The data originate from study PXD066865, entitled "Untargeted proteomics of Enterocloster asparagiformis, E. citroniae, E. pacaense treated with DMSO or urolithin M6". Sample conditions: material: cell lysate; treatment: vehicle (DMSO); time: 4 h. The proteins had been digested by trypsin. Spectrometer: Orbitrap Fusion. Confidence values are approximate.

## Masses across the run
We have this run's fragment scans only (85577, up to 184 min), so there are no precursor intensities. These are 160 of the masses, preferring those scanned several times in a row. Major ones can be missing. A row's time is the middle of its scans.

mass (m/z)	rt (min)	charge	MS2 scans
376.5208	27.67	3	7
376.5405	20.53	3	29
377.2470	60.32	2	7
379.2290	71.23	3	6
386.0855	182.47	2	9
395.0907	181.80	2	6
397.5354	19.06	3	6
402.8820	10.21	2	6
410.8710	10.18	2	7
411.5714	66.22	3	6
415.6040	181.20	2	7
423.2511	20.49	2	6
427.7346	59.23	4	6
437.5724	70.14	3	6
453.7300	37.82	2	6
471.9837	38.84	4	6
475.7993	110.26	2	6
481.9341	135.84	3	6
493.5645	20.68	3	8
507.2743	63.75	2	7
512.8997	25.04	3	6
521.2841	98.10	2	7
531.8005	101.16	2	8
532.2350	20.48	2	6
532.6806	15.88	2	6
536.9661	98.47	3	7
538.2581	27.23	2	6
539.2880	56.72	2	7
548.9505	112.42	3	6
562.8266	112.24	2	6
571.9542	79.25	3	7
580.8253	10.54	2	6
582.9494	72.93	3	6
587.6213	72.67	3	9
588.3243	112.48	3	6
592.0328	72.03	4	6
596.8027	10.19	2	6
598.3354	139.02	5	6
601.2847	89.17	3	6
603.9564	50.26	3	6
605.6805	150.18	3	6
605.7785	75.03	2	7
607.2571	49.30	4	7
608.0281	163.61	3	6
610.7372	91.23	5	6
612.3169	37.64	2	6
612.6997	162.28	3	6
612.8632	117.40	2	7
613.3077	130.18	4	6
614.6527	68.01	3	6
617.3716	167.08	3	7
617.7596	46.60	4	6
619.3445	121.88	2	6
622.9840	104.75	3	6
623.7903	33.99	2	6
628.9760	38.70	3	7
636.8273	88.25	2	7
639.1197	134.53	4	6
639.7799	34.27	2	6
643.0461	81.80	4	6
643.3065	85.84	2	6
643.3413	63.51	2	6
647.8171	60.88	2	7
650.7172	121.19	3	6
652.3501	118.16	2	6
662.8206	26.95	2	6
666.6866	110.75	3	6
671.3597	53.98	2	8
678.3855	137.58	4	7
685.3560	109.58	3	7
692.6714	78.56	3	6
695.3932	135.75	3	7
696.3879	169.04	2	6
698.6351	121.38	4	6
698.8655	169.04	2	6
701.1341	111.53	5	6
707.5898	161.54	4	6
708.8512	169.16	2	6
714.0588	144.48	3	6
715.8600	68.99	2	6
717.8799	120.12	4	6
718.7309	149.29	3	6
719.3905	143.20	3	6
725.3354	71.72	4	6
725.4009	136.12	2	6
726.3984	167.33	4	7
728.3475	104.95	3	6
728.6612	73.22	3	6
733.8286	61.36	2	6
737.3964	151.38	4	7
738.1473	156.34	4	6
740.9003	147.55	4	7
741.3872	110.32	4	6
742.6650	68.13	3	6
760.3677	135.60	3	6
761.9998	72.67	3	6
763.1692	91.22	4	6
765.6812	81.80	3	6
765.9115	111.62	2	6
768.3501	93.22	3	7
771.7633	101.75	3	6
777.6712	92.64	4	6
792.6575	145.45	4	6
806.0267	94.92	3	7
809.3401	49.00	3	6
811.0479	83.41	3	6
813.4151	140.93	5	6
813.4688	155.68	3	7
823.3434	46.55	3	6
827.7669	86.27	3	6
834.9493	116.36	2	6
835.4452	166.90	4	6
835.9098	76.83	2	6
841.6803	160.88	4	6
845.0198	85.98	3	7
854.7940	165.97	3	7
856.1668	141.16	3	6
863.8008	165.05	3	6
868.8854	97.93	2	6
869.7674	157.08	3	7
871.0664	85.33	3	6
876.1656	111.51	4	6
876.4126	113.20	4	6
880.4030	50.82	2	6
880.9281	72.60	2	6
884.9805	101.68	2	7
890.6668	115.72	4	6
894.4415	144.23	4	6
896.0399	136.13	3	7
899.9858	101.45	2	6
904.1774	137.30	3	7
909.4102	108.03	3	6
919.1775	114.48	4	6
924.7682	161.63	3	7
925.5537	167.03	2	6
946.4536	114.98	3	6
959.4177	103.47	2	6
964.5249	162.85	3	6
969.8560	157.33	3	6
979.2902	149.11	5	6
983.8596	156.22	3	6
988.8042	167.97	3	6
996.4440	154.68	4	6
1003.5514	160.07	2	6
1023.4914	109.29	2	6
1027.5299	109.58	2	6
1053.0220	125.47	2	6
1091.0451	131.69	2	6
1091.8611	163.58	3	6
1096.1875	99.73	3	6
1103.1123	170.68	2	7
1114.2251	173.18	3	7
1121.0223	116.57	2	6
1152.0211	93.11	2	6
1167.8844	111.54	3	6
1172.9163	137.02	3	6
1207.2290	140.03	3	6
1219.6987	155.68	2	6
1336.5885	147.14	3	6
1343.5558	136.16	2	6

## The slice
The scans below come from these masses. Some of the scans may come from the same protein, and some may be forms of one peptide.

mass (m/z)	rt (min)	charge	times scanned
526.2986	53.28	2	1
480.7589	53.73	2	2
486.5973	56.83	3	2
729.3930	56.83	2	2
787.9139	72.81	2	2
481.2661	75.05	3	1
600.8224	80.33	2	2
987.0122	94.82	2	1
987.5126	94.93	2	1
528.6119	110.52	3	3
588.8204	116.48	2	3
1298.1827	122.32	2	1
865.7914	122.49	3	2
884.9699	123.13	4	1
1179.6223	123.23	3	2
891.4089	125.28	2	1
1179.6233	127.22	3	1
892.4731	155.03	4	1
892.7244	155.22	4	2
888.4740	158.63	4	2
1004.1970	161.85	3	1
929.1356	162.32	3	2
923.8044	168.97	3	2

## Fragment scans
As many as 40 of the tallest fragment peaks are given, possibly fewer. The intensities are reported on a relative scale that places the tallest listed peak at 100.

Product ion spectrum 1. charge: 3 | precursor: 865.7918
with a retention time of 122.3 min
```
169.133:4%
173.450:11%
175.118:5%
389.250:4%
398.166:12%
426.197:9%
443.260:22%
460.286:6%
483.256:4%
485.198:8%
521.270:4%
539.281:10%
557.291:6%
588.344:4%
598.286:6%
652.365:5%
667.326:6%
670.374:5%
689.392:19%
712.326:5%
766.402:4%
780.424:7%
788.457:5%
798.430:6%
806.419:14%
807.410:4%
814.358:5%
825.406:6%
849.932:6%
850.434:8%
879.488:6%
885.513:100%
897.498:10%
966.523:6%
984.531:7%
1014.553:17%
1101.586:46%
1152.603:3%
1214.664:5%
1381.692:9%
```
Leading candidate: EGALSVIGAVSPAGGDISEPVTQATLR
Assignment confidence: 0.99
Protein: V-type ATP synthase alpha chain (atpA, A0ABV1D1J5, Enterocloster hominis)
Assigned peaks: y1 at 175.118, y3 at 389.250, y4 at 460.286, y5 at 588.344, y6 at 689.392, y7 at 788.457, y8 at 885.513, y8^2+ at 443.260, y9 at 1014.553, y10 at 1101.586, y11 at 1214.664, y16^2+ at 806.419, y17^2+ at 849.932, b6 at 557.291, b7 at 670.374, b9 at 798.430, b10 at 897.498, b11 at 984.531, b16 at 1381.692, b6-H2O at 539.281, b7-H2O at 652.365, b9-H2O at 780.424, b10-H2O at 879.488, b11-H2O at 966.523, internal-PAGGD at 398.166, y17^2+ 13C at 850.434

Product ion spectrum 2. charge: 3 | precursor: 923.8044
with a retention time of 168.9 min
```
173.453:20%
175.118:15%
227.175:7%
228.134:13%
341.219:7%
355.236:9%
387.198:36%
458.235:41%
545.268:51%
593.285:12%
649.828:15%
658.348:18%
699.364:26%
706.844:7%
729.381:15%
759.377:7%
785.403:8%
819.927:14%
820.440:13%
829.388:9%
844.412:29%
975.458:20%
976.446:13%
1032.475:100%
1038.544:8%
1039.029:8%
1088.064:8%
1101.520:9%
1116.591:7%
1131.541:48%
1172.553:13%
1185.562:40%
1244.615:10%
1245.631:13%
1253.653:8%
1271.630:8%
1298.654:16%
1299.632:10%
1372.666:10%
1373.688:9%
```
Leading candidate: LLQEESELNEIVQLVGMDALSAPDR
Assignment confidence: 0.99
Protein: V-type ATP synthase alpha chain (atpA, A0ABV1D1J5, Enterocloster hominis)
Assigned peaks: y1 at 175.118, y3 at 387.198, y4 at 458.235, y5 at 545.268, y6 at 658.348, y7 at 729.381, y8 at 844.412, y9 at 975.458, y10 at 1032.475, y11 at 1131.541, y12 at 1244.615, y13 at 1372.666, b2 at 227.175, b3 at 355.236, b7 at 829.388, b10 at 1185.562, b11 at 1298.654, internal-LN at 228.134, internal-IVQ at 341.219

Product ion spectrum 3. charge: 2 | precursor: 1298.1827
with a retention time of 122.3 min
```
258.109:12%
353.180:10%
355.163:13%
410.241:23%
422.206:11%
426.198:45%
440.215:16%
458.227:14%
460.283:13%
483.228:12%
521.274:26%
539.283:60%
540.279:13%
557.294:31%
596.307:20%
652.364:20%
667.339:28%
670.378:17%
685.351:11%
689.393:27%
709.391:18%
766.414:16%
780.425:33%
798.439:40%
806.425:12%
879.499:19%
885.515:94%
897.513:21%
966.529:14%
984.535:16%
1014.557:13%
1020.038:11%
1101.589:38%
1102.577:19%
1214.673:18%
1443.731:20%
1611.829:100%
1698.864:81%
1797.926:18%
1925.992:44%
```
Same neutral mass as scan 1, at another charge and at about the same time. Recurring here: scan 1's b11, y4, y6, y8, y9, y10, y11 and y16^2+.
Leading candidate: EGALSVIGAVSPAGGDISEPVTQATLR
Assignment confidence: 0.99
Protein: V-type ATP synthase alpha chain (atpA, A0ABV1D1J5, Enterocloster hominis)
Assigned peaks: y4 at 460.283, y6 at 689.393, y8 at 885.515, y9 at 1014.557, y10 at 1101.589, y11 at 1214.673, y14 at 1443.731, y16 at 1611.829, y16^2+ at 806.425, y17 at 1698.864, y18 at 1797.926, y20 at 1925.992, y21^2+ at 1020.038, b3 at 258.109, b5 at 458.227, b6 at 557.294, b7 at 670.378, b9 at 798.439, b10 at 897.513, b11 at 984.535, y13-NH3^2+ at 685.351, b4-H2O at 353.180, b5-H2O at 440.215, b6-H2O at 539.283, b7-H2O at 652.364, b8-H2O at 709.391, b9-H2O at 780.425, b10-H2O at 879.499, b11-H2O at 966.529

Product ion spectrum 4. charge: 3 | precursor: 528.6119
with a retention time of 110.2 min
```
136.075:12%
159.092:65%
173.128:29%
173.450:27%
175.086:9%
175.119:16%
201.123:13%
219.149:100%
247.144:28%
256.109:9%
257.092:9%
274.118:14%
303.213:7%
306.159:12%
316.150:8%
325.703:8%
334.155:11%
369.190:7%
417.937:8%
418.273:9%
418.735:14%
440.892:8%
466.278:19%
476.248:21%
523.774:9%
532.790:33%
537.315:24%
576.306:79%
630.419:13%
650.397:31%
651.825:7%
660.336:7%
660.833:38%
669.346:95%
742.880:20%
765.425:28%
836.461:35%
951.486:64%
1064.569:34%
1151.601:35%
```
Leading candidate: VFWSLDADLAYKR
Assignment confidence: 0.99
Protein: V-type ATP synthase alpha chain (atpA, A0ABV1D1J5, Enterocloster hominis)
Assigned peaks: y1 at 175.119, y2 at 303.213, y3 at 466.278, y4 at 537.315, y5 at 650.397, y5^2+ at 325.703, y6 at 765.425, y7 at 836.461, y7^2+ at 418.735, y8 at 951.486, y8^2+ at 476.248, y9 at 1064.569, y9^2+ at 532.790, y10 at 1151.601, y10^2+ at 576.306, y11^2+ at 669.346, y12^2+ at 742.880, b2 at 247.144, y11-H2O^2+ at 660.336, y11-NH3^2+ at 660.833, a2 at 219.149, internal-SL-CO at 173.128, internal-SL at 201.123, internal-WS-H2O at 256.109, internal-WS at 274.118, internal-FW-CO at 306.159, internal-SLD at 316.150, internal-FW at 334.155, immonium Y at 136.075, immonium W at 159.092

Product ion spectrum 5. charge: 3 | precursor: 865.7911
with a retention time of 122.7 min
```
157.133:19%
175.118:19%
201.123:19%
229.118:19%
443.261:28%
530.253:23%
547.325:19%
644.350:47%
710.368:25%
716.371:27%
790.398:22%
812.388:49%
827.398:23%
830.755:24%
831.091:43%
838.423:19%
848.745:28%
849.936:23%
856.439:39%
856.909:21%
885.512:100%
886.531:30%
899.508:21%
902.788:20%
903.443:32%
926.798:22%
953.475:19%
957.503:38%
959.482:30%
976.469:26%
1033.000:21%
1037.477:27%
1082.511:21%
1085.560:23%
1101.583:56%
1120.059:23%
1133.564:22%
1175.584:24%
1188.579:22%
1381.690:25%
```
The same precursor as scan 1 and at about the same time. Recurring here: that scan's b16, y1, y8, y8^2+, y10 and y17^2+.
Leading candidate: EGALSVIGAVSPAGGDISEPVTQATLR
Assignment confidence: 0.60
Protein: V-type ATP synthase alpha chain (atpA, A0ABV1D1J5, Enterocloster hominis), if the peptide is right
Assigned peaks: y1 at 175.118, y8 at 885.512, y8^2+ at 443.261, y10 at 1101.583, y17^2+ at 849.936, b16 at 1381.690

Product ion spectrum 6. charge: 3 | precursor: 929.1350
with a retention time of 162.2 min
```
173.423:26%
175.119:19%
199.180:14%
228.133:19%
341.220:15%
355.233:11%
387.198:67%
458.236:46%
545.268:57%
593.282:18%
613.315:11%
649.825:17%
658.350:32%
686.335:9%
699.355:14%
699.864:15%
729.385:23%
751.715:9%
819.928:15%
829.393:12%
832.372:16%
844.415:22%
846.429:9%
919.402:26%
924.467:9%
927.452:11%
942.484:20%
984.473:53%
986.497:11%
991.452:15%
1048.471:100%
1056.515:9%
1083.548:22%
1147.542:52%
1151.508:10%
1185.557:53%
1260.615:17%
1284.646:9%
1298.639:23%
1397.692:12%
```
Compared with scan 2, the neutral mass is about 15.99 Da heavier. Shared peaks include scan 2's b11, y1, y3, y4, y5, y6, y7 and y8. Moved by the same mass: scan 2's y9 to 991.452, y10 to 1048.471, y11 to 1147.542, y12 to 1260.615.
Leading candidate: LLQEESELNEIVQLVGM(ox)DALSAPDR
Assignment confidence: 0.99
Protein: V-type ATP synthase alpha chain (atpA, A0ABV1D1J5, Enterocloster hominis)
Assigned peaks: y1 at 175.119, y3 at 387.198, y4 at 458.236, y5 at 545.268, y6 at 658.350, y7 at 729.385, y8 at 844.415, y9 at 991.452, y10 at 1048.471, y11 at 1147.542, y12 at 1260.615, b3 at 355.233, b5 at 613.315, b7 at 829.393, b8 at 942.484, b9 at 1056.515, b10 at 1185.557, b11 at 1298.639, b12 at 1397.692, y9-CH4SO at 927.452, y10-CH4SO at 984.473, y11-CH4SO at 1083.548, y13-NH3^2+ at 686.335, b8-H2O at 924.467, a2 at 199.180, internal-LN at 228.133, internal-IVQ at 341.220

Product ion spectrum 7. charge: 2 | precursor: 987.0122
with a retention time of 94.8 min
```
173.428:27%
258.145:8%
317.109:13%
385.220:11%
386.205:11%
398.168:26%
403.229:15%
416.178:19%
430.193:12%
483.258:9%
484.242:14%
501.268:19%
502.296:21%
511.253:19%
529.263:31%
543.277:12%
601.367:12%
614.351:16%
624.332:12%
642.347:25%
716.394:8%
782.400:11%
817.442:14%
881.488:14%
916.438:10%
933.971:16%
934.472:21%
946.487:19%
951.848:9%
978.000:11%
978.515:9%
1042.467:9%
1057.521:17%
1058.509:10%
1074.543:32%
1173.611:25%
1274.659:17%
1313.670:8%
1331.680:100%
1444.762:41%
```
Leading candidate: VGSGDIIGTVQETDVVQQK
Assignment confidence: 0.99
Protein: V-type ATP synthase alpha chain (atpA, A0ABV1D1J5, Enterocloster hominis)
Assigned peaks: y3 at 403.229, y4 at 502.296, y5 at 601.367, y6 at 716.394, y7 at 817.442, y8 at 946.487, y9 at 1074.543, y10 at 1173.611, y11 at 1274.659, y12 at 1331.680, y13 at 1444.762, b5 at 416.178, b6 at 529.263, b7 at 642.347, y2-NH3 at 258.145, y3-H2O at 385.220, y3-NH3 at 386.205, y9-NH3 at 1057.521, y12-H2O at 1313.670, b5-H2O at 398.168, b6-H2O at 511.253, b7-H2O at 624.332, b9-H2O at 782.400, a6 at 501.268, a7 at 614.351, precursor-H2O^2+ at 978.000, internal-GSGD at 317.109

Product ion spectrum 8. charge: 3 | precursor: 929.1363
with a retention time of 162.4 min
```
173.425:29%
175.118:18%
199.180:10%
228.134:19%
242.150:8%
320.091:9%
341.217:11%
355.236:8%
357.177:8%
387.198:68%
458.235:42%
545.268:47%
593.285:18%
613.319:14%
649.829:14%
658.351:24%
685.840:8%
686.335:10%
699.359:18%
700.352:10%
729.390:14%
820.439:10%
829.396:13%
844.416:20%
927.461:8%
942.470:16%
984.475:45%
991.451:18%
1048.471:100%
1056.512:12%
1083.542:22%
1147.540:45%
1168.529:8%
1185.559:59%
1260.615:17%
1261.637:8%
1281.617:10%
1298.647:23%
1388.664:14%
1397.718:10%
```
The same precursor as scan 6 and at about the same time. Recurring here: scan 6's y5, y6, y7, y8, y9, y10, y11 and y12.
Leading candidate: LLQEESELNEIVQLVGM(ox)DALSAPDR
Assignment confidence: 0.99
Protein: V-type ATP synthase alpha chain (atpA, A0ABV1D1J5, Enterocloster hominis)
Assigned peaks: y1 at 175.118, y3 at 387.198, y4 at 458.235, y5 at 545.268, y6 at 658.351, y7 at 729.390, y8 at 844.416, y9 at 991.451, y10 at 1048.471, y11 at 1147.540, y12 at 1260.615, b3 at 355.236, b5 at 613.319, b6 at 700.352, b7 at 829.396, b8 at 942.470, b9 at 1056.512, b10 at 1185.559, b11 at 1298.647, b12 at 1397.718, y10-CH4SO at 984.475, y11-CH4SO at 1083.542, y13-H2O^2+ at 685.840, y13-NH3^2+ at 686.335, b10-NH3 at 1168.529, b11-NH3 at 1281.617, a2 at 199.180, internal-LN at 228.134, internal-LQ at 242.150, internal-GM(ox)D at 320.091, internal-IVQ at 341.217, internal-ELN at 357.177

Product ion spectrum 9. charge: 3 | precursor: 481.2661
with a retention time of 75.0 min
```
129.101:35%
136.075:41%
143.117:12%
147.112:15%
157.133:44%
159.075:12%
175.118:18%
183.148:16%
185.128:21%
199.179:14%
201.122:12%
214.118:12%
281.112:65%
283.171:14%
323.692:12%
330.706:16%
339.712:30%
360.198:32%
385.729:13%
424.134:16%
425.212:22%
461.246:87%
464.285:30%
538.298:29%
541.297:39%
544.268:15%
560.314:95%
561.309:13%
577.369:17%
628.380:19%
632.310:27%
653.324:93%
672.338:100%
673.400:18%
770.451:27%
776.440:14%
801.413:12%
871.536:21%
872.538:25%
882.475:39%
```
Leading candidate: KLSPDMPLVTGQR
Assignment confidence: 0.99
Protein: V-type ATP synthase alpha chain (atpA, A0ABV1D1J5, Enterocloster hominis)
Assigned peaks: y1 at 175.118, y3 at 360.198, y4 at 461.246, y5 at 560.314, y6 at 673.400, y7 at 770.451, y7^2+ at 385.729, b5 at 541.297, b6 at 672.338, b8 at 882.475, b11-H2O^2+ at 561.309, internal-TG at 159.075, internal-LS at 201.122

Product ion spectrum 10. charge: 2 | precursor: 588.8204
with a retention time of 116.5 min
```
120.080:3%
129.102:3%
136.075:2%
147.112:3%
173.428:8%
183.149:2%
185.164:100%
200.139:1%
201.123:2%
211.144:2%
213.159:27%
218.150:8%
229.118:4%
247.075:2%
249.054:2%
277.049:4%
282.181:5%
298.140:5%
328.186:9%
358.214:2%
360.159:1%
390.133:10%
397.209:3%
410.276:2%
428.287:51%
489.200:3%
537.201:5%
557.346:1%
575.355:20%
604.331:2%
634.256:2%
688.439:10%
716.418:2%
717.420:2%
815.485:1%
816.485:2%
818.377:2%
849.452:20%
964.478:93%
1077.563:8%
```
Leading candidate: VIDC[+58.0055]LFPIAK
Assignment confidence: 0.90
Protein: V-type ATP synthase alpha chain (atpA, A0ABV1D1J5, Enterocloster hominis)
Assigned peaks: y1 at 147.112, y2 at 218.150, y4 at 428.287, y5 at 575.355, y6 at 688.439, y7 at 849.452, y8 at 964.478, y9 at 1077.563, b2 at 213.159, b3 at 328.186, b4 at 489.200, y1-H2O at 129.102, y2-H2O at 200.139, y2-NH3 at 201.123, y4-H2O at 410.276, a2 at 185.164, internal-PI-CO at 183.149, internal-PI at 211.144, internal-ID at 229.118, internal-DC[+58.0055]-CO at 249.054, internal-DC[+58.0055] at 277.049, internal-PIA at 282.181, internal-LFP at 358.214, internal-IDC[+58.0055] at 390.133, internal-DC[+58.0055]LF at 537.201, immonium F at 120.080

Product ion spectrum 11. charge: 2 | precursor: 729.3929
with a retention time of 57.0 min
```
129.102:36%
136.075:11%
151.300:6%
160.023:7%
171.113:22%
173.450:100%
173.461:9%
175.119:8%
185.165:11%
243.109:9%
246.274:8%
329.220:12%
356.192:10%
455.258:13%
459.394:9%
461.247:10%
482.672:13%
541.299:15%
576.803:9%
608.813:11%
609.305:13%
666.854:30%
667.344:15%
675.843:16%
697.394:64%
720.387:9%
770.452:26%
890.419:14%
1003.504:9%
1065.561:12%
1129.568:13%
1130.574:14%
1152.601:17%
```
Against scan 9, the neutral mass is about 15.99 Da heavier. Recurring here: scan 9's b5, y1, y4 and y7.
Leading candidate: KLSPDM(ox)PLVTGQR
Assignment confidence: 0.99
Protein: V-type ATP synthase alpha chain (atpA, A0ABV1D1J5, Enterocloster hominis)
Assigned peaks: y1 at 175.119, y4 at 461.247, y7 at 770.452, y10 at 1129.568, b3 at 329.220, b5 at 541.299, y11-CH4SO at 1152.601, precursor-CH4SO^2+ at 697.394, precursor-H2O^2+ at 720.387, y10 13C at 1130.574

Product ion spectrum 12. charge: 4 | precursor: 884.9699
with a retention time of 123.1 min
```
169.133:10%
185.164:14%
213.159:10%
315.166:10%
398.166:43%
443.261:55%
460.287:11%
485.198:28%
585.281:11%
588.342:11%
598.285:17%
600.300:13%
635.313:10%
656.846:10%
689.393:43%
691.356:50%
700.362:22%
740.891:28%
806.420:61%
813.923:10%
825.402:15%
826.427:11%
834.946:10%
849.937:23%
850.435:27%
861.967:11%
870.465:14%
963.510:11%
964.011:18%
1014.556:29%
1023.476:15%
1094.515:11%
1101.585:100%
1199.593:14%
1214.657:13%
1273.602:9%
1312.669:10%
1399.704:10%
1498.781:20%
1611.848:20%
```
Against scan 1, this peptide measures about 941.50 Da heavier. The peaks in common include that scan's y5, y6, y8^2+, y9, y10, y11, y16^2+ and y17^2+. Shifted by that mass: that scan's b6 to 1498.781 (b15 here), b7 to 1611.848 (b16 here).
Leading candidate: VISLGSDNREGALSVIGAVSPAGGDISEPVTQATLR
Assignment confidence: 0.90
Protein: V-type ATP synthase alpha chain (atpA, A0ABV1D1J5, Enterocloster hominis)
Assigned peaks: y4 at 460.287, y5 at 588.342, y6 at 689.393, y8^2+ at 443.261, y9 at 1014.556, y10 at 1101.585, y11 at 1214.657, y16^2+ at 806.420, y17^2+ at 849.937, b2 at 213.159, b12 at 1199.593, b12^2+ at 600.300, b13 at 1312.669, b13^2+ at 656.846, b14 at 1399.704, b14^2+ at 700.362, b15 at 1498.781, b16 at 1611.848, b17^2+ at 834.946, b18^2+ at 870.465, b20^2+ at 963.510, b14-H2O^2+ at 691.356, b15-H2O^2+ at 740.891, b17-NH3^2+ at 826.427, b18-NH3^2+ at 861.967, a2 at 185.164, internal-GAVS at 315.166, internal-PAGGD at 398.166, y17^2+ 13C at 850.435, b20^2+ 13C at 964.011

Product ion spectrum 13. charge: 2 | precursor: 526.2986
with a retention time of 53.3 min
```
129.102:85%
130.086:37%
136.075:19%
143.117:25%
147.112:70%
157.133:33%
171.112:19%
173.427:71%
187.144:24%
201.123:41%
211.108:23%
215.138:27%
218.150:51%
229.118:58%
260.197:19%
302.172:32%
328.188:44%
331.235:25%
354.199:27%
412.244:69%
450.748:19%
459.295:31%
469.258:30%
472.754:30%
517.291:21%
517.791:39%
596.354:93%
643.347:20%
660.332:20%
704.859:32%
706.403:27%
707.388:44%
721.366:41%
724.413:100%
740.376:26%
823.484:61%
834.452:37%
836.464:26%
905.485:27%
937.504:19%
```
Leading candidate: (fo)-TVVQHQLAK
Assignment confidence: 0.85
Protein: V-type ATP synthase alpha chain (atpA, A0ABV1D1J5, Enterocloster hominis)
Assigned peaks: y1 at 147.112, y2 at 218.150, y3 at 331.235, y4 at 459.295, y5 at 596.354, y6 at 724.413, y7 at 823.484, y7^2+ at 412.244, b2 at 229.118, b3 at 328.188, b6 at 721.366, b7 at 834.452, b8 at 905.485, y1-H2O at 129.102, y1-NH3 at 130.086, y6-NH3 at 707.388, y6-NH3^2+ at 354.199, b2-H2O at 211.108, a2 at 201.123, precursor-H2O^2+ at 517.291, precursor-NH3^2+ at 517.791

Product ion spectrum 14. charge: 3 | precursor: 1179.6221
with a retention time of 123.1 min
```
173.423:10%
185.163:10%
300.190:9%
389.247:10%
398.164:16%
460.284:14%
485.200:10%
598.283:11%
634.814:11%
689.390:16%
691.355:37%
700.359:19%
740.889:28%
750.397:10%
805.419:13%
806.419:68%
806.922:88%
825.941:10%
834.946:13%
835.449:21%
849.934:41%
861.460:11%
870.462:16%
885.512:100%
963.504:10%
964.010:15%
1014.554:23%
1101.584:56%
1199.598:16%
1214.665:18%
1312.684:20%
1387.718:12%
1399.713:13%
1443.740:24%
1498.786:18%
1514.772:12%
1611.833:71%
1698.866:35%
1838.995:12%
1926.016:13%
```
The same neutral mass as scan 12, at another charge and at about the same time. Recurring here: scan 12's b20^2+, y4, y6, y9, y10, y11, y16^2+ and y17^2+.
Leading candidate: VISLGSDNREGALSVIGAVSPAGGDISEPVTQATLR
Assignment confidence: 0.99
Protein: V-type ATP synthase alpha chain (atpA, A0ABV1D1J5, Enterocloster hominis)
Assigned peaks: y3 at 389.247, y4 at 460.284, y6 at 689.390, y8 at 885.512, y9 at 1014.554, y10 at 1101.584, y11 at 1214.665, y14 at 1443.740, y15 at 1514.772, y16 at 1611.833, y16^2+ at 806.419, y17 at 1698.866, y17^2+ at 849.934, b3 at 300.190, b12 at 1199.598, b13 at 1312.684, b14 at 1399.713, b14^2+ at 700.359, b15 at 1498.786, b17^2+ at 834.946, b18^2+ at 870.462, b19 at 1838.995, b20 at 1926.016, b20^2+ at 963.504, b14-H2O^2+ at 691.355, b15-H2O^2+ at 740.889, b17-H2O^2+ at 825.941, b18-H2O^2+ at 861.460, a2 at 185.163, internal-PAGGD at 398.164, y16^2+ 13C at 806.922, b17^2+ 13C at 835.449, b20^2+ 13C at 964.010

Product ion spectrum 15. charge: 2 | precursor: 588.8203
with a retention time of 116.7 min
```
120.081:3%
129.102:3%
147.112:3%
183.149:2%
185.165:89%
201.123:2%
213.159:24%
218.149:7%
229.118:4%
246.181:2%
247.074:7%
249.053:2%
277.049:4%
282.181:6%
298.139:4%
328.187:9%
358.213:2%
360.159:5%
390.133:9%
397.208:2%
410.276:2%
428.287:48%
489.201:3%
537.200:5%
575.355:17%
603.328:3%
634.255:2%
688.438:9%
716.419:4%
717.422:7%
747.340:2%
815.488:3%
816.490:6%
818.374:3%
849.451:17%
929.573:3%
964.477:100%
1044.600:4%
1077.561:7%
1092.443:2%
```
The same precursor as scan 10 and at about the same time. Recurring here: scan 10's y1, y2, y4, y5, y6, y7, y8 and y9.
Leading candidate: VIDC[+58.0055]LFPIAK
Assignment confidence: 0.90
Protein: V-type ATP synthase alpha chain (atpA, A0ABV1D1J5, Enterocloster hominis)
Assigned peaks: y1 at 147.112, y2 at 218.149, y4 at 428.287, y5 at 575.355, y6 at 688.438, y7 at 849.451, y8 at 964.477, y9 at 1077.561, b2 at 213.159, b3 at 328.187, b4 at 489.201, y1-H2O at 129.102, y2-NH3 at 201.123, y4-H2O at 410.276, a2 at 185.165, internal-ID at 229.118, internal-DC[+58.0055]-CO at 249.053, internal-DC[+58.0055] at 277.049, internal-PIA at 282.181, internal-LFP at 358.213, internal-IDC[+58.0055] at 390.133, internal-DC[+58.0055]LF at 537.200, immonium F at 120.081

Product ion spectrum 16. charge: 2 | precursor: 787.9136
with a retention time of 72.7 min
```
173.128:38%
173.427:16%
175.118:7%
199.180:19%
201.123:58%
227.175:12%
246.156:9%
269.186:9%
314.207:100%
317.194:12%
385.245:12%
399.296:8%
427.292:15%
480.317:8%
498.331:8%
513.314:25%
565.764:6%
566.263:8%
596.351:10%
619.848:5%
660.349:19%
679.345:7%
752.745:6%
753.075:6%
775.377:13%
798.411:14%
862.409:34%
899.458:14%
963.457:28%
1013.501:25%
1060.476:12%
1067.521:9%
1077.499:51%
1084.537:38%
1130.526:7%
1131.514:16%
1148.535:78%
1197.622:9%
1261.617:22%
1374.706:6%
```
Leading candidate: TVLIANTSDM(ox)PVAAR
Assignment confidence: 0.99
Protein: V-type ATP synthase alpha chain (atpA, A0ABV1D1J5, Enterocloster hominis)
Assigned peaks: y1 at 175.118, y2 at 246.156, y3 at 317.194, y5 at 513.314, y6 at 660.349, y7 at 775.377, y8 at 862.409, y9 at 963.457, y10 at 1077.499, y11 at 1148.535, y12 at 1261.617, y13 at 1374.706, b2 at 201.123, b3 at 314.207, b4 at 427.292, b5 at 498.331, y6-CH4SO at 596.351, y8-CH4SO at 798.411, y9-CH4SO at 899.458, y10-CH4SO at 1013.501, y10-NH3 at 1060.476, y11-CH4SO at 1084.537, y11-H2O at 1130.526, y11-NH3 at 1131.514, y11-H2O^2+ at 565.764, y11-NH3^2+ at 566.263, y12-CH4SO at 1197.622, y13-NH3^2+ at 679.345, b5-H2O at 480.317, a2 at 173.128, a4 at 399.296, internal-LI-CO at 199.180, internal-LI at 227.175

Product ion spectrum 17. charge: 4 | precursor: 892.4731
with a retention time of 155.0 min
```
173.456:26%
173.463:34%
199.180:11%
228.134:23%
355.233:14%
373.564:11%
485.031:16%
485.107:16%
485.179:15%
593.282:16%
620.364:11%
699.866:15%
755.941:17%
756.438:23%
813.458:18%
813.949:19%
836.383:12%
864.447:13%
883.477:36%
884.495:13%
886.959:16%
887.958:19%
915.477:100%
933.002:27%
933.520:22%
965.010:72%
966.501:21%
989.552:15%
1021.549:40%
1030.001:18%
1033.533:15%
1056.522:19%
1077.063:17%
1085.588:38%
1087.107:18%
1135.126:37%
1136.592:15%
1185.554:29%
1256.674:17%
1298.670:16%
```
Against scan 8, this peptide measures about 781.48 Da heavier. Shared peaks include scan 8's b3, b9, b10 and b11.
Leading candidate: LLQEESELNEIVQLVGM(ox)DALSAPDRLKLEAAR
Assignment confidence: 0.90
Protein: V-type ATP synthase alpha chain (atpA, A0ABV1D1J5, Enterocloster hominis)
Assigned peaks: y11^2+ at 620.364, y14^2+ at 755.941, y15^2+ at 813.458, y16^2+ at 886.959, y17^2+ at 915.477, y18^2+ at 965.010, y19^2+ at 1021.549, y20^2+ at 1085.588, y21^2+ at 1135.126, b3 at 355.233, b9 at 1056.522, b10 at 1185.554, b11 at 1298.670, y17-CH4SO^2+ at 883.477, y19-CH4SO^2+ at 989.552, y20-NH3^2+ at 1077.063, a2 at 199.180, precursor-H2O^4+ at 887.958, internal-LN at 228.134, y14^2+ 13C at 756.438

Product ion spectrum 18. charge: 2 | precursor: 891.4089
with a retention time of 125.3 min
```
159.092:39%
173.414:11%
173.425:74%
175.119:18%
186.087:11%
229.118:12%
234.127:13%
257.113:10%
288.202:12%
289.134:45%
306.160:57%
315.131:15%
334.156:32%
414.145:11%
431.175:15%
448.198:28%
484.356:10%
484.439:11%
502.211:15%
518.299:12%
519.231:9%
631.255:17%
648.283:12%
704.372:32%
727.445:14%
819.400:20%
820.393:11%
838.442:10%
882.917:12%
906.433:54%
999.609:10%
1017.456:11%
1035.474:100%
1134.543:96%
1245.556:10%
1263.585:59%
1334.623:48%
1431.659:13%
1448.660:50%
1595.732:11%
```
Leading candidate: WFNAEVESDWTELR
Assignment confidence: 0.99
Protein: V-type ATP synthase alpha chain (atpA, A0ABV1D1J5, Enterocloster hominis)
Assigned peaks: y1 at 175.119, y2 at 288.202, y4 at 518.299, y5 at 704.372, y6 at 819.400, y7 at 906.433, y8 at 1035.474, y9 at 1134.543, y10 at 1263.585, y11 at 1334.623, y12 at 1448.660, y13 at 1595.732, b2 at 334.156, b3 at 448.198, b4 at 519.231, b5 at 648.283, y8-H2O at 1017.456, b3-NH3 at 431.175, b4-NH3 at 502.211, b5-NH3 at 631.255, a2 at 306.160, internal-NA at 186.087, internal-EV at 229.118, internal-NAE at 315.131, immonium W at 159.092

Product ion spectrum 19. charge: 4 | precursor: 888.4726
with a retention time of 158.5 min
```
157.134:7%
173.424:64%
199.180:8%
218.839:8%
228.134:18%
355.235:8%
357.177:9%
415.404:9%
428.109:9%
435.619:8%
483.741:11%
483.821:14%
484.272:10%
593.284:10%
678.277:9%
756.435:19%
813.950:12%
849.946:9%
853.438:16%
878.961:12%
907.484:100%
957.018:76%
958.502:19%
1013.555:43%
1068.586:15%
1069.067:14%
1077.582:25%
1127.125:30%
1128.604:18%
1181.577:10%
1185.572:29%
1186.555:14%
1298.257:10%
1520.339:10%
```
Against scan 17, the neutral mass is about 16.00 Da lighter. The peaks in common include that scan's b3 and b10. Shifted by that mass, divided by the ion's charge: scan 17's y16^2+ to 878.961, y17^2+ to 907.484, y18^2+ to 957.018, y19^2+ to 1013.555, y20^2+ to 1077.582.
Leading candidate: LLQEESELNEIVQLVGMDALSAPDRLKLEAAR
Assignment confidence: 0.90
Protein: V-type ATP synthase alpha chain (atpA, A0ABV1D1J5, Enterocloster hominis)
Assigned peaks: y16^2+ at 878.961, y17^2+ at 907.484, y18^2+ at 957.018, y19^2+ at 1013.555, y20^2+ at 1077.582, y21^2+ at 1127.125, b3 at 355.235, b4 at 484.272, b10 at 1185.572, y20-H2O^2+ at 1068.586, y20-NH3^2+ at 1069.067, a2 at 199.180, internal-LN at 228.134, internal-ELN at 357.177

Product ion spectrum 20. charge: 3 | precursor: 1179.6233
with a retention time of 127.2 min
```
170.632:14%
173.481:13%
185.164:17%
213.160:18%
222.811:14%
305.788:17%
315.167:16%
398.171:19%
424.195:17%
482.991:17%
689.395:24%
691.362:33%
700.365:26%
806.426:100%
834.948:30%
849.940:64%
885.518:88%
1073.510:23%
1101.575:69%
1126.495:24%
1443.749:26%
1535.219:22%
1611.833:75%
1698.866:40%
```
Same neutral mass as scan 12, in a different charge state, but 4 min later. The peaks in common include scan 12's b2, b14^2+, b17^2+, y6, y10 and y17^2+.
Leading candidate: VISLGSDNREGALSVIGAVSPAGGDISEPVTQATLR
Assignment confidence: 0.90
Protein: V-type ATP synthase alpha chain (atpA, A0ABV1D1J5, Enterocloster hominis)
Assigned peaks: y6 at 689.395, y8 at 885.518, y10 at 1101.575, y14 at 1443.749, y16 at 1611.833, y17 at 1698.866, y17^2+ at 849.940, b2 at 213.160, b14^2+ at 700.365, b16^2+ at 806.426, b17^2+ at 834.948, b14-H2O^2+ at 691.362, a2 at 185.164, internal-GAVS at 315.167

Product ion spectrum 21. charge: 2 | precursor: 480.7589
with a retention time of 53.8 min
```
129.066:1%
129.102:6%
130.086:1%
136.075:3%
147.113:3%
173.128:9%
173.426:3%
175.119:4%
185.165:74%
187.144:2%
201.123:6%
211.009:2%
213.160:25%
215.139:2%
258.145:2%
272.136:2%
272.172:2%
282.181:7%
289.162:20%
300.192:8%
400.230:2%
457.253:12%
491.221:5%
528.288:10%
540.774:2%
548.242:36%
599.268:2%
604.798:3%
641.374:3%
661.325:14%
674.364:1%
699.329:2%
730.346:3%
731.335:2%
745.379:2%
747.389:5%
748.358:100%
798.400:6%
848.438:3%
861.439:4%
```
Leading candidate: VISLGSDNR
Assignment confidence: 0.99
Protein: V-type ATP synthase alpha chain (atpA, A0ABV1D1J5, Enterocloster hominis)
Assigned peaks: y1 at 175.119, y2 at 289.162, y4 at 491.221, y5 at 548.242, y6 at 661.325, y7 at 748.358, y8 at 861.439, b2 at 213.160, b3 at 300.192, y2-NH3 at 272.136, y7-H2O at 730.346, y7-NH3 at 731.335, b3-H2O at 282.181, a2 at 185.165, internal-IS-CO at 173.128, internal-IS at 201.123, internal-SLG at 258.145

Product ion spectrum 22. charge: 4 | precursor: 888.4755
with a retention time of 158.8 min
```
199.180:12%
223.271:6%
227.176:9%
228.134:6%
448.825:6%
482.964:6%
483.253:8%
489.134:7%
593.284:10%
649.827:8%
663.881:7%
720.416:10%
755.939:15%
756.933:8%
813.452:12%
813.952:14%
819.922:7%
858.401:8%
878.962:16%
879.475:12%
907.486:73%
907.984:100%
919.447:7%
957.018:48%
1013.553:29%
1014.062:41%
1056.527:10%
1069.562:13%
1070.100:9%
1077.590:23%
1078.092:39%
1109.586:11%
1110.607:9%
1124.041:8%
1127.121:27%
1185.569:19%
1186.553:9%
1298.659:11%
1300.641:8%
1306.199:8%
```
The same precursor as scan 19 and at about the same time. The peaks in common include scan 19's b10, y16^2+, y17^2+, y18^2+, y19^2+, y20^2+ and y21^2+.
Leading candidate: LLQEESELNEIVQLVGMDALSAPDRLKLEAAR
Assignment confidence: 0.90
Protein: V-type ATP synthase alpha chain (atpA, A0ABV1D1J5, Enterocloster hominis)
Assigned peaks: y12^2+ at 663.881, y13^2+ at 720.416, y14^2+ at 755.939, y15^2+ at 813.452, y16^2+ at 878.962, y17^2+ at 907.486, y18^2+ at 957.018, y19^2+ at 1013.553, y20^2+ at 1077.590, y21^2+ at 1127.121, b2 at 227.176, b9 at 1056.527, b10 at 1185.569, b11 at 1298.659, a2 at 199.180, internal-LN at 228.134, y15^2+ 13C at 813.952, y17^2+ 13C at 907.984, y19^2+ 13C at 1014.062, y20^2+ 13C at 1078.092

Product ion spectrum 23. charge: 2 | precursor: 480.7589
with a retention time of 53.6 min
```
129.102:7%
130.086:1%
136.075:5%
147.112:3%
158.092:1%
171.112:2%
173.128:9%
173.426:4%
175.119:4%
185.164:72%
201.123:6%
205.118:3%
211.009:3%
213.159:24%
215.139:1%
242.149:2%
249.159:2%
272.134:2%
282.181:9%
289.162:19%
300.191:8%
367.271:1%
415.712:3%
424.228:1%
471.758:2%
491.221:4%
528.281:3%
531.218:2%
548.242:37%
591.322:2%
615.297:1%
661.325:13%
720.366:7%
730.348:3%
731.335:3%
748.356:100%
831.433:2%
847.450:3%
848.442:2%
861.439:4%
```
Same precursor as scan 21 and at about the same time. Shared peaks include that scan's b3, y1, y2, y4, y5, y6, y7 and y8.
Leading candidate: VISLGSDNR
Assignment confidence: 0.99
Protein: V-type ATP synthase alpha chain (atpA, A0ABV1D1J5, Enterocloster hominis)
Assigned peaks: y1 at 175.119, y2 at 289.162, y4 at 491.221, y5 at 548.242, y6 at 661.325, y7 at 748.356, y8 at 861.439, b2 at 213.159, b3 at 300.191, y1-NH3 at 158.092, y2-NH3 at 272.134, y5-NH3 at 531.218, y7-H2O at 730.348, y7-NH3 at 731.335, b3-H2O at 282.181, a2 at 185.164, precursor-H2O^2+ at 471.758, internal-LG at 171.112, internal-IS-CO at 173.128, internal-IS at 201.123

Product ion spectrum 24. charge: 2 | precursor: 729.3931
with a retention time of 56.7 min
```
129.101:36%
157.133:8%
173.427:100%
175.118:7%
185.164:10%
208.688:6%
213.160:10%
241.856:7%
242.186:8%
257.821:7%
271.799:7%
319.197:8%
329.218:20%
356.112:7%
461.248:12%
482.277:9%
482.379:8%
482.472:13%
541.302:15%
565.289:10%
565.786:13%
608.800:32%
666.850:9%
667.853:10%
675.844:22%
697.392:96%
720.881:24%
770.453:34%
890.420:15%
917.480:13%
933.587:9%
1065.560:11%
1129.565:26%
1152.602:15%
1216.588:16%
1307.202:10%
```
Same precursor as scan 11 and at about the same time. Recurring here: that scan's b3, b5, y1, y4, y7 and y10.
Leading candidate: KLSPDM(ox)PLVTGQR
Assignment confidence: 0.99
Protein: V-type ATP synthase alpha chain (atpA, A0ABV1D1J5, Enterocloster hominis)
Assigned peaks: y1 at 175.118, y4 at 461.248, y7 at 770.453, y8 at 917.480, y10 at 1129.565, y10^2+ at 565.289, y11 at 1216.588, y11^2+ at 608.800, b2 at 242.186, b3 at 329.218, b5 at 541.302, y10-CH4SO at 1065.560, y11-CH4SO at 1152.602, precursor-CH4SO^2+ at 697.392, precursor-NH3^2+ at 720.881, y10^2+ 13C at 565.786

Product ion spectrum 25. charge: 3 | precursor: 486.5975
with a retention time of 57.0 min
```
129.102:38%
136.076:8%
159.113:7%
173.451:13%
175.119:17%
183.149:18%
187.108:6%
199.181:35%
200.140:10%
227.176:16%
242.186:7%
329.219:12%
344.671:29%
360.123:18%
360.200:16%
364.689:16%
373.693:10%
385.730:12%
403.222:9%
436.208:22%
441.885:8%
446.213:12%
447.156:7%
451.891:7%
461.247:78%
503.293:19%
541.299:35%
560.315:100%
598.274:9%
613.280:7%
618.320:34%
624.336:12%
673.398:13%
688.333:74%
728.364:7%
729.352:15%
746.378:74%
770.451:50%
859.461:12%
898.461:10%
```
The same neutral mass as scan 11, at another charge and at about the same time. Recurring here: that scan's b3, b5, y1, y4 and y7.
Leading candidate: KLSPDM(ox)PLVTGQR
Assignment confidence: 0.99
Protein: V-type ATP synthase alpha chain (atpA, A0ABV1D1J5, Enterocloster hominis)
Assigned peaks: y1 at 175.119, y3 at 360.200, y4 at 461.247, y5 at 560.315, y6 at 673.398, y7 at 770.451, y7^2+ at 385.730, b2 at 242.186, b3 at 329.219, b5 at 541.299, b6 at 688.333, b6^2+ at 344.671, b6-CH4SO at 624.336, internal-PDM(ox) at 360.123, internal-SPDM(ox) at 447.156

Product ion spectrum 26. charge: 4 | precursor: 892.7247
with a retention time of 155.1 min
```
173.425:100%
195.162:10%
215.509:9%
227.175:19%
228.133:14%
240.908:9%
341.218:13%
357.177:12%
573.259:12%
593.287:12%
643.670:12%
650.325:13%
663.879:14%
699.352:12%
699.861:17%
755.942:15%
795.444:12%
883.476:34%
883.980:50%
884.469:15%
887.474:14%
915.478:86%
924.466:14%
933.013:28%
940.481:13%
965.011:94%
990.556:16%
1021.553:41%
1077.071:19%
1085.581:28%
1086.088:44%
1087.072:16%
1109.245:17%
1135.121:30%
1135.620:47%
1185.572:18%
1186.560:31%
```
Leading candidate: LLQEESELNEIVQLVGM(ox)DALSAPDRLKLEAAR via the M+1 peak
Assignment confidence: 0.90
Protein: V-type ATP synthase alpha chain (atpA, A0ABV1D1J5, Enterocloster hominis)
Assigned peaks: y12^2+ at 663.879, y14^2+ at 755.942, y17^2+ at 915.478, y18^2+ at 965.011, y18^3+ at 643.670, y19^2+ at 1021.553, y20^2+ at 1085.581, y21^2+ at 1135.121, b2 at 227.175, b10 at 1185.572, y17-CH4SO^2+ at 883.476, y18-CH4SO^2+ at 933.013, y20-NH3^2+ at 1077.071, b8-H2O at 924.466, internal-LN at 228.133, internal-IVQ at 341.218, internal-ELN at 357.177, y17-CH4SO^2+ 13C at 883.980, y20^2+ 13C at 1086.088, y21^2+ 13C at 1135.620

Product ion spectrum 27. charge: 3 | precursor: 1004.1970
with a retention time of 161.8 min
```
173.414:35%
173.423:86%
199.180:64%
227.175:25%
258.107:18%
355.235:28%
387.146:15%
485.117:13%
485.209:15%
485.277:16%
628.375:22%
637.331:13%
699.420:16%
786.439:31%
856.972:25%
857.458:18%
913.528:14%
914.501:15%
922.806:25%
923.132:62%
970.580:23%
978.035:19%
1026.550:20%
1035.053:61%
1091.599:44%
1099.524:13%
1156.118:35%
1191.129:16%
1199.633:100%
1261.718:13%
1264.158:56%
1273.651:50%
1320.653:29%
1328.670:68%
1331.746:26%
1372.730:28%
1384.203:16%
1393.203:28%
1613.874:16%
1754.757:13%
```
Against scan 2, the neutral mass is about 241.18 Da heavier. The peaks in common include that scan's b2 and b3. Moved by the same mass: that scan's y3 to 628.375 (y5 here), y4 to 699.420 (y6 here), y5 to 786.439 (y7 here), y7 to 970.580 (y9 here), y10 to 1273.651 (y12 here).
Leading candidate: LLQEESELNEIVQLVGMDALSAPDRLK
Assignment confidence: 0.99
Protein: V-type ATP synthase alpha chain (atpA, A0ABV1D1J5, Enterocloster hominis)
Assigned peaks: y5 at 628.375, y6 at 699.420, y7 at 786.439, y9 at 970.580, y12 at 1273.651, y12^2+ at 637.331, y13 at 1372.730, y15 at 1613.874, y16^2+ at 856.972, y17^2+ at 913.528, y18^2+ at 978.035, y19^2+ at 1035.053, y20^2+ at 1091.599, y21^2+ at 1156.118, y22^2+ at 1199.633, y23^2+ at 1264.158, y24^2+ at 1328.670, b2 at 227.175, b3 at 355.235, y19-NH3^2+ at 1026.550, y22-NH3^2+ at 1191.129, y25-NH3^2+ at 1384.203, a2 at 199.180, internal-QE at 258.107

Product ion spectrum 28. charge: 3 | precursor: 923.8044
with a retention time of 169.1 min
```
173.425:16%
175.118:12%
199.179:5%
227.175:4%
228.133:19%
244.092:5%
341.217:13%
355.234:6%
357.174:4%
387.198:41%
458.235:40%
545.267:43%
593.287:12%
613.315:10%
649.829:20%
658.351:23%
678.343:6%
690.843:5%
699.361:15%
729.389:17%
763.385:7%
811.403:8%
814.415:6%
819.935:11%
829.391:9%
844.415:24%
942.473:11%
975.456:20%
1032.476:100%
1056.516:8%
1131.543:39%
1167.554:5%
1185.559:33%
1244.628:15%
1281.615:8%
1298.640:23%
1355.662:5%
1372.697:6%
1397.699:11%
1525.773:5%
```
The same precursor as scan 2 and at about the same time. Shared peaks include scan 2's y5, y6, y7, y8, y9, y10, y11 and y12.
Leading candidate: LLQEESELNEIVQLVGMDALSAPDR
Assignment confidence: 0.99
Protein: V-type ATP synthase alpha chain (atpA, A0ABV1D1J5, Enterocloster hominis)
Assigned peaks: y1 at 175.118, y3 at 387.198, y4 at 458.235, y5 at 545.267, y6 at 658.351, y7 at 729.389, y8 at 844.415, y9 at 975.456, y10 at 1032.476, y11 at 1131.543, y12 at 1244.628, y13 at 1372.697, b2 at 227.175, b3 at 355.234, b5 at 613.315, b7 at 829.391, b8 at 942.473, b9 at 1056.516, b10 at 1185.559, b11 at 1298.640, b12 at 1397.699, b13 at 1525.773, y13-NH3 at 1355.662, b10-H2O at 1167.554, b11-NH3 at 1281.615, a2 at 199.179, internal-LN at 228.133, internal-NE at 244.092, internal-IVQ at 341.217, internal-ELN at 357.174

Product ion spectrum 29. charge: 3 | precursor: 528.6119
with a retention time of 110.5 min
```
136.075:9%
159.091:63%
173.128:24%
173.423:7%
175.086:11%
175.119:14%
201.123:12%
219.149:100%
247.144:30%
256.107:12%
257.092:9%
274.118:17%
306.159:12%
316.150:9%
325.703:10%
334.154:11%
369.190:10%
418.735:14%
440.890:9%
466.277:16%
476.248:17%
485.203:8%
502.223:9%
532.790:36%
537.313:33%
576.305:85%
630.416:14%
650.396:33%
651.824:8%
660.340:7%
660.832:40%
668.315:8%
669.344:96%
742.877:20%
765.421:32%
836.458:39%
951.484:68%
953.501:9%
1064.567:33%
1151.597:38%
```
Same precursor as scan 4 and at about the same time. The peaks in common include scan 4's y8, y8^2+, y9, y9^2+, y10, y10^2+, y11^2+ and y12^2+.
Leading candidate: VFWSLDADLAYKR
Assignment confidence: 0.99
Protein: V-type ATP synthase alpha chain (atpA, A0ABV1D1J5, Enterocloster hominis)
Assigned peaks: y1 at 175.119, y3 at 466.277, y4 at 537.313, y5 at 650.396, y5^2+ at 325.703, y6 at 765.421, y7 at 836.458, y7^2+ at 418.735, y8 at 951.484, y8^2+ at 476.248, y9 at 1064.567, y9^2+ at 532.790, y10 at 1151.597, y10^2+ at 576.305, y11^2+ at 669.344, y12^2+ at 742.877, b2 at 247.144, y11-H2O^2+ at 660.340, y11-NH3^2+ at 660.832, a2 at 219.149, internal-SL-CO at 173.128, internal-SL at 201.123, internal-WS-H2O at 256.107, internal-WS at 274.118, internal-FW-CO at 306.159, internal-SLD at 316.150, internal-FW at 334.154, immonium Y at 136.075, immonium W at 159.091

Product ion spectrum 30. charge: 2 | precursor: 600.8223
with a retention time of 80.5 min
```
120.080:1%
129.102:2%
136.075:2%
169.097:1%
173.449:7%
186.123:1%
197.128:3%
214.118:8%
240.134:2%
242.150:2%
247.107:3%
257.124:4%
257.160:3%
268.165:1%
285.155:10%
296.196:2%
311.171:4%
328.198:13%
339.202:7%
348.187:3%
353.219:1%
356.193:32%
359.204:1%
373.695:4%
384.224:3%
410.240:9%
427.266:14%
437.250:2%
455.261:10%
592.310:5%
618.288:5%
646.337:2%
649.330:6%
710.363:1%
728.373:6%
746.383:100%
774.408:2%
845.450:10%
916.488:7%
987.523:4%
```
Leading candidate: GGVAAVPGPFGSGK
Assignment confidence: 0.99
Protein: V-type ATP synthase alpha chain (atpA, A0ABV1D1J5, Enterocloster hominis)
Assigned peaks: y4 at 348.187, y6 at 592.310, y7 at 649.330, y8 at 746.383, y8^2+ at 373.695, y9 at 845.450, y10 at 916.488, y11 at 987.523, b3 at 214.118, b4 at 285.155, b5 at 356.193, b6 at 455.261, y1-H2O at 129.102, y8-H2O at 728.373, b6-H2O at 437.250, a3 at 186.123, a4 at 257.160, a5 at 328.198, a6 at 427.266, internal-VP at 197.128, internal-VAA at 242.150, internal-AVP at 268.165, internal-AAVP at 339.202, immonium F at 120.080

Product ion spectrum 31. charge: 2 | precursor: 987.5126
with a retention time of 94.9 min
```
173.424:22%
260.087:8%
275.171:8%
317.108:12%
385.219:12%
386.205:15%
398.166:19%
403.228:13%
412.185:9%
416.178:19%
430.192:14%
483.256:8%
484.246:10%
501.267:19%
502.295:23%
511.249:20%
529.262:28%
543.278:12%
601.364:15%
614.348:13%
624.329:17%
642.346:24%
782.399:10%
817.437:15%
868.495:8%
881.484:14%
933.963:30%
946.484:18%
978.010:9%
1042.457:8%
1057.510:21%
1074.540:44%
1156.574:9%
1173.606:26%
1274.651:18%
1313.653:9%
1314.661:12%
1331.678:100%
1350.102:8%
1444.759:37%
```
Leading candidate: VGSGDIIGTVQETDVVQQK via the M+1 peak
Assignment confidence: 0.99
Protein: V-type ATP synthase alpha chain (atpA, A0ABV1D1J5, Enterocloster hominis)
Assigned peaks: y2 at 275.171, y3 at 403.228, y4 at 502.295, y5 at 601.364, y7 at 817.437, y8 at 946.484, y9 at 1074.540, y10 at 1173.606, y11 at 1274.651, y12 at 1331.678, y13 at 1444.759, b5 at 416.178, b6 at 529.262, b7 at 642.346, b12 at 1156.574, y3-H2O at 385.219, y3-NH3 at 386.205, y9-NH3 at 1057.510, y12-H2O at 1313.653, y12-NH3 at 1314.661, b5-H2O at 398.166, b6-H2O at 511.249, b7-H2O at 624.329, b9-H2O at 782.399, a6 at 501.267, a7 at 614.348, precursor-H2O^2+ at 978.010, internal-SGD at 260.087, internal-GSGD at 317.108

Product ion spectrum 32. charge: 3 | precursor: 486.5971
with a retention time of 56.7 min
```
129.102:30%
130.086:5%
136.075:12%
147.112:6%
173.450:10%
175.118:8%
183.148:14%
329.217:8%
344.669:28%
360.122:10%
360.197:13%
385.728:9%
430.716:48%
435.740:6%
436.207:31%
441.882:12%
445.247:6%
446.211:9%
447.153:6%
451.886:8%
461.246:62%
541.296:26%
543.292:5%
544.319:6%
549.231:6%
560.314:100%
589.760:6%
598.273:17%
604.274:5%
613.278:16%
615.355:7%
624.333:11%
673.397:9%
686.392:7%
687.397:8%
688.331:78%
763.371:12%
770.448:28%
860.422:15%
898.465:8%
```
The same precursor as scan 25 and at about the same time. The peaks in common include that scan's b6^2+, y1, y3, y4, y5, y6, y7 and y7^2+.
Leading candidate: KLSPDM(ox)PLVTGQR
Assignment confidence: 0.99
Protein: V-type ATP synthase alpha chain (atpA, A0ABV1D1J5, Enterocloster hominis)
Assigned peaks: y1 at 175.118, y3 at 360.197, y4 at 461.246, y5 at 560.314, y6 at 673.397, y7 at 770.448, y7^2+ at 385.728, b3 at 329.217, b5 at 541.296, b6 at 688.331, b6^2+ at 344.669, b8 at 898.465, y5-NH3 at 543.292, b6-CH4SO at 624.333, internal-PDM(ox) at 360.122, internal-SPDM(ox) at 447.153

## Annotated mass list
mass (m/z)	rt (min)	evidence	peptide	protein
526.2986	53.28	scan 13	(fo)-TVVQHQLAK	atpA
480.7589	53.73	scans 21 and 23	VISLGSDNR	atpA
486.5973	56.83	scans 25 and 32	KLSPDM(ox)PLVTGQR	atpA
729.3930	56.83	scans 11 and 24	KLSPDM(ox)PLVTGQR	atpA
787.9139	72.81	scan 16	TVLIANTSDM(ox)PVAAR	atpA
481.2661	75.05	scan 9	KLSPDMPLVTGQR	atpA
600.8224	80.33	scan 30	GGVAAVPGPFGSGK	atpA
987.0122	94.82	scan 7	VGSGDIIGTVQETDVVQQK	atpA
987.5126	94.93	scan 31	VGSGDIIGTVQETDVVQQK via the M+1 peak	atpA
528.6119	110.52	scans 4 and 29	VFWSLDADLAYKR	atpA
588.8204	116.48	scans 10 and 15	VIDC[+58.0055]LFPIAK	atpA
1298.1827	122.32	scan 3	EGALSVIGAVSPAGGDISEPVTQATLR	atpA
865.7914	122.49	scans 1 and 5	EGALSVIGAVSPAGGDISEPVTQATLR	atpA
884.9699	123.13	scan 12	VISLGSDNREGALSVIGAVSPAGGDISEPVTQATLR	atpA
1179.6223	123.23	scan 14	VISLGSDNREGALSVIGAVSPAGGDISEPVTQATLR	atpA
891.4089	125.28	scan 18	WFNAEVESDWTELR	atpA
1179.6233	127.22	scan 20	VISLGSDNREGALSVIGAVSPAGGDISEPVTQATLR	atpA
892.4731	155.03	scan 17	LLQEESELNEIVQLVGM(ox)DALSAPDRLKLEAAR	atpA
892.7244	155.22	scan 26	LLQEESELNEIVQLVGM(ox)DALSAPDRLKLEAAR via the M+1 peak	atpA
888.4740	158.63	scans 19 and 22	LLQEESELNEIVQLVGMDALSAPDRLKLEAAR	atpA
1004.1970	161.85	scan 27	LLQEESELNEIVQLVGMDALSAPDRLK	atpA
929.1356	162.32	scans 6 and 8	LLQEESELNEIVQLVGM(ox)DALSAPDR	atpA
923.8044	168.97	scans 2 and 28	LLQEESELNEIVQLVGMDALSAPDR	atpA

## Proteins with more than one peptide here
- Scans 1, 2, 3, 4, 6, 7, 8, 9, 10, 11, 12, 13, 14, 15, 16, 17, 18, 19, 20, 21, 22, 23, 24, 25, 26, 27, 28, 29, 30, 31 and 32: 14 peptides of V-type ATP synthase alpha chain (atpA, A0ABV1D1J5, Enterocloster hominis). These scans cover residues 130-148, 203-248, 290-304, 373-408, 412-424, 445-458 and 464-495 of its 591 residues. Scan 5 may belong here too.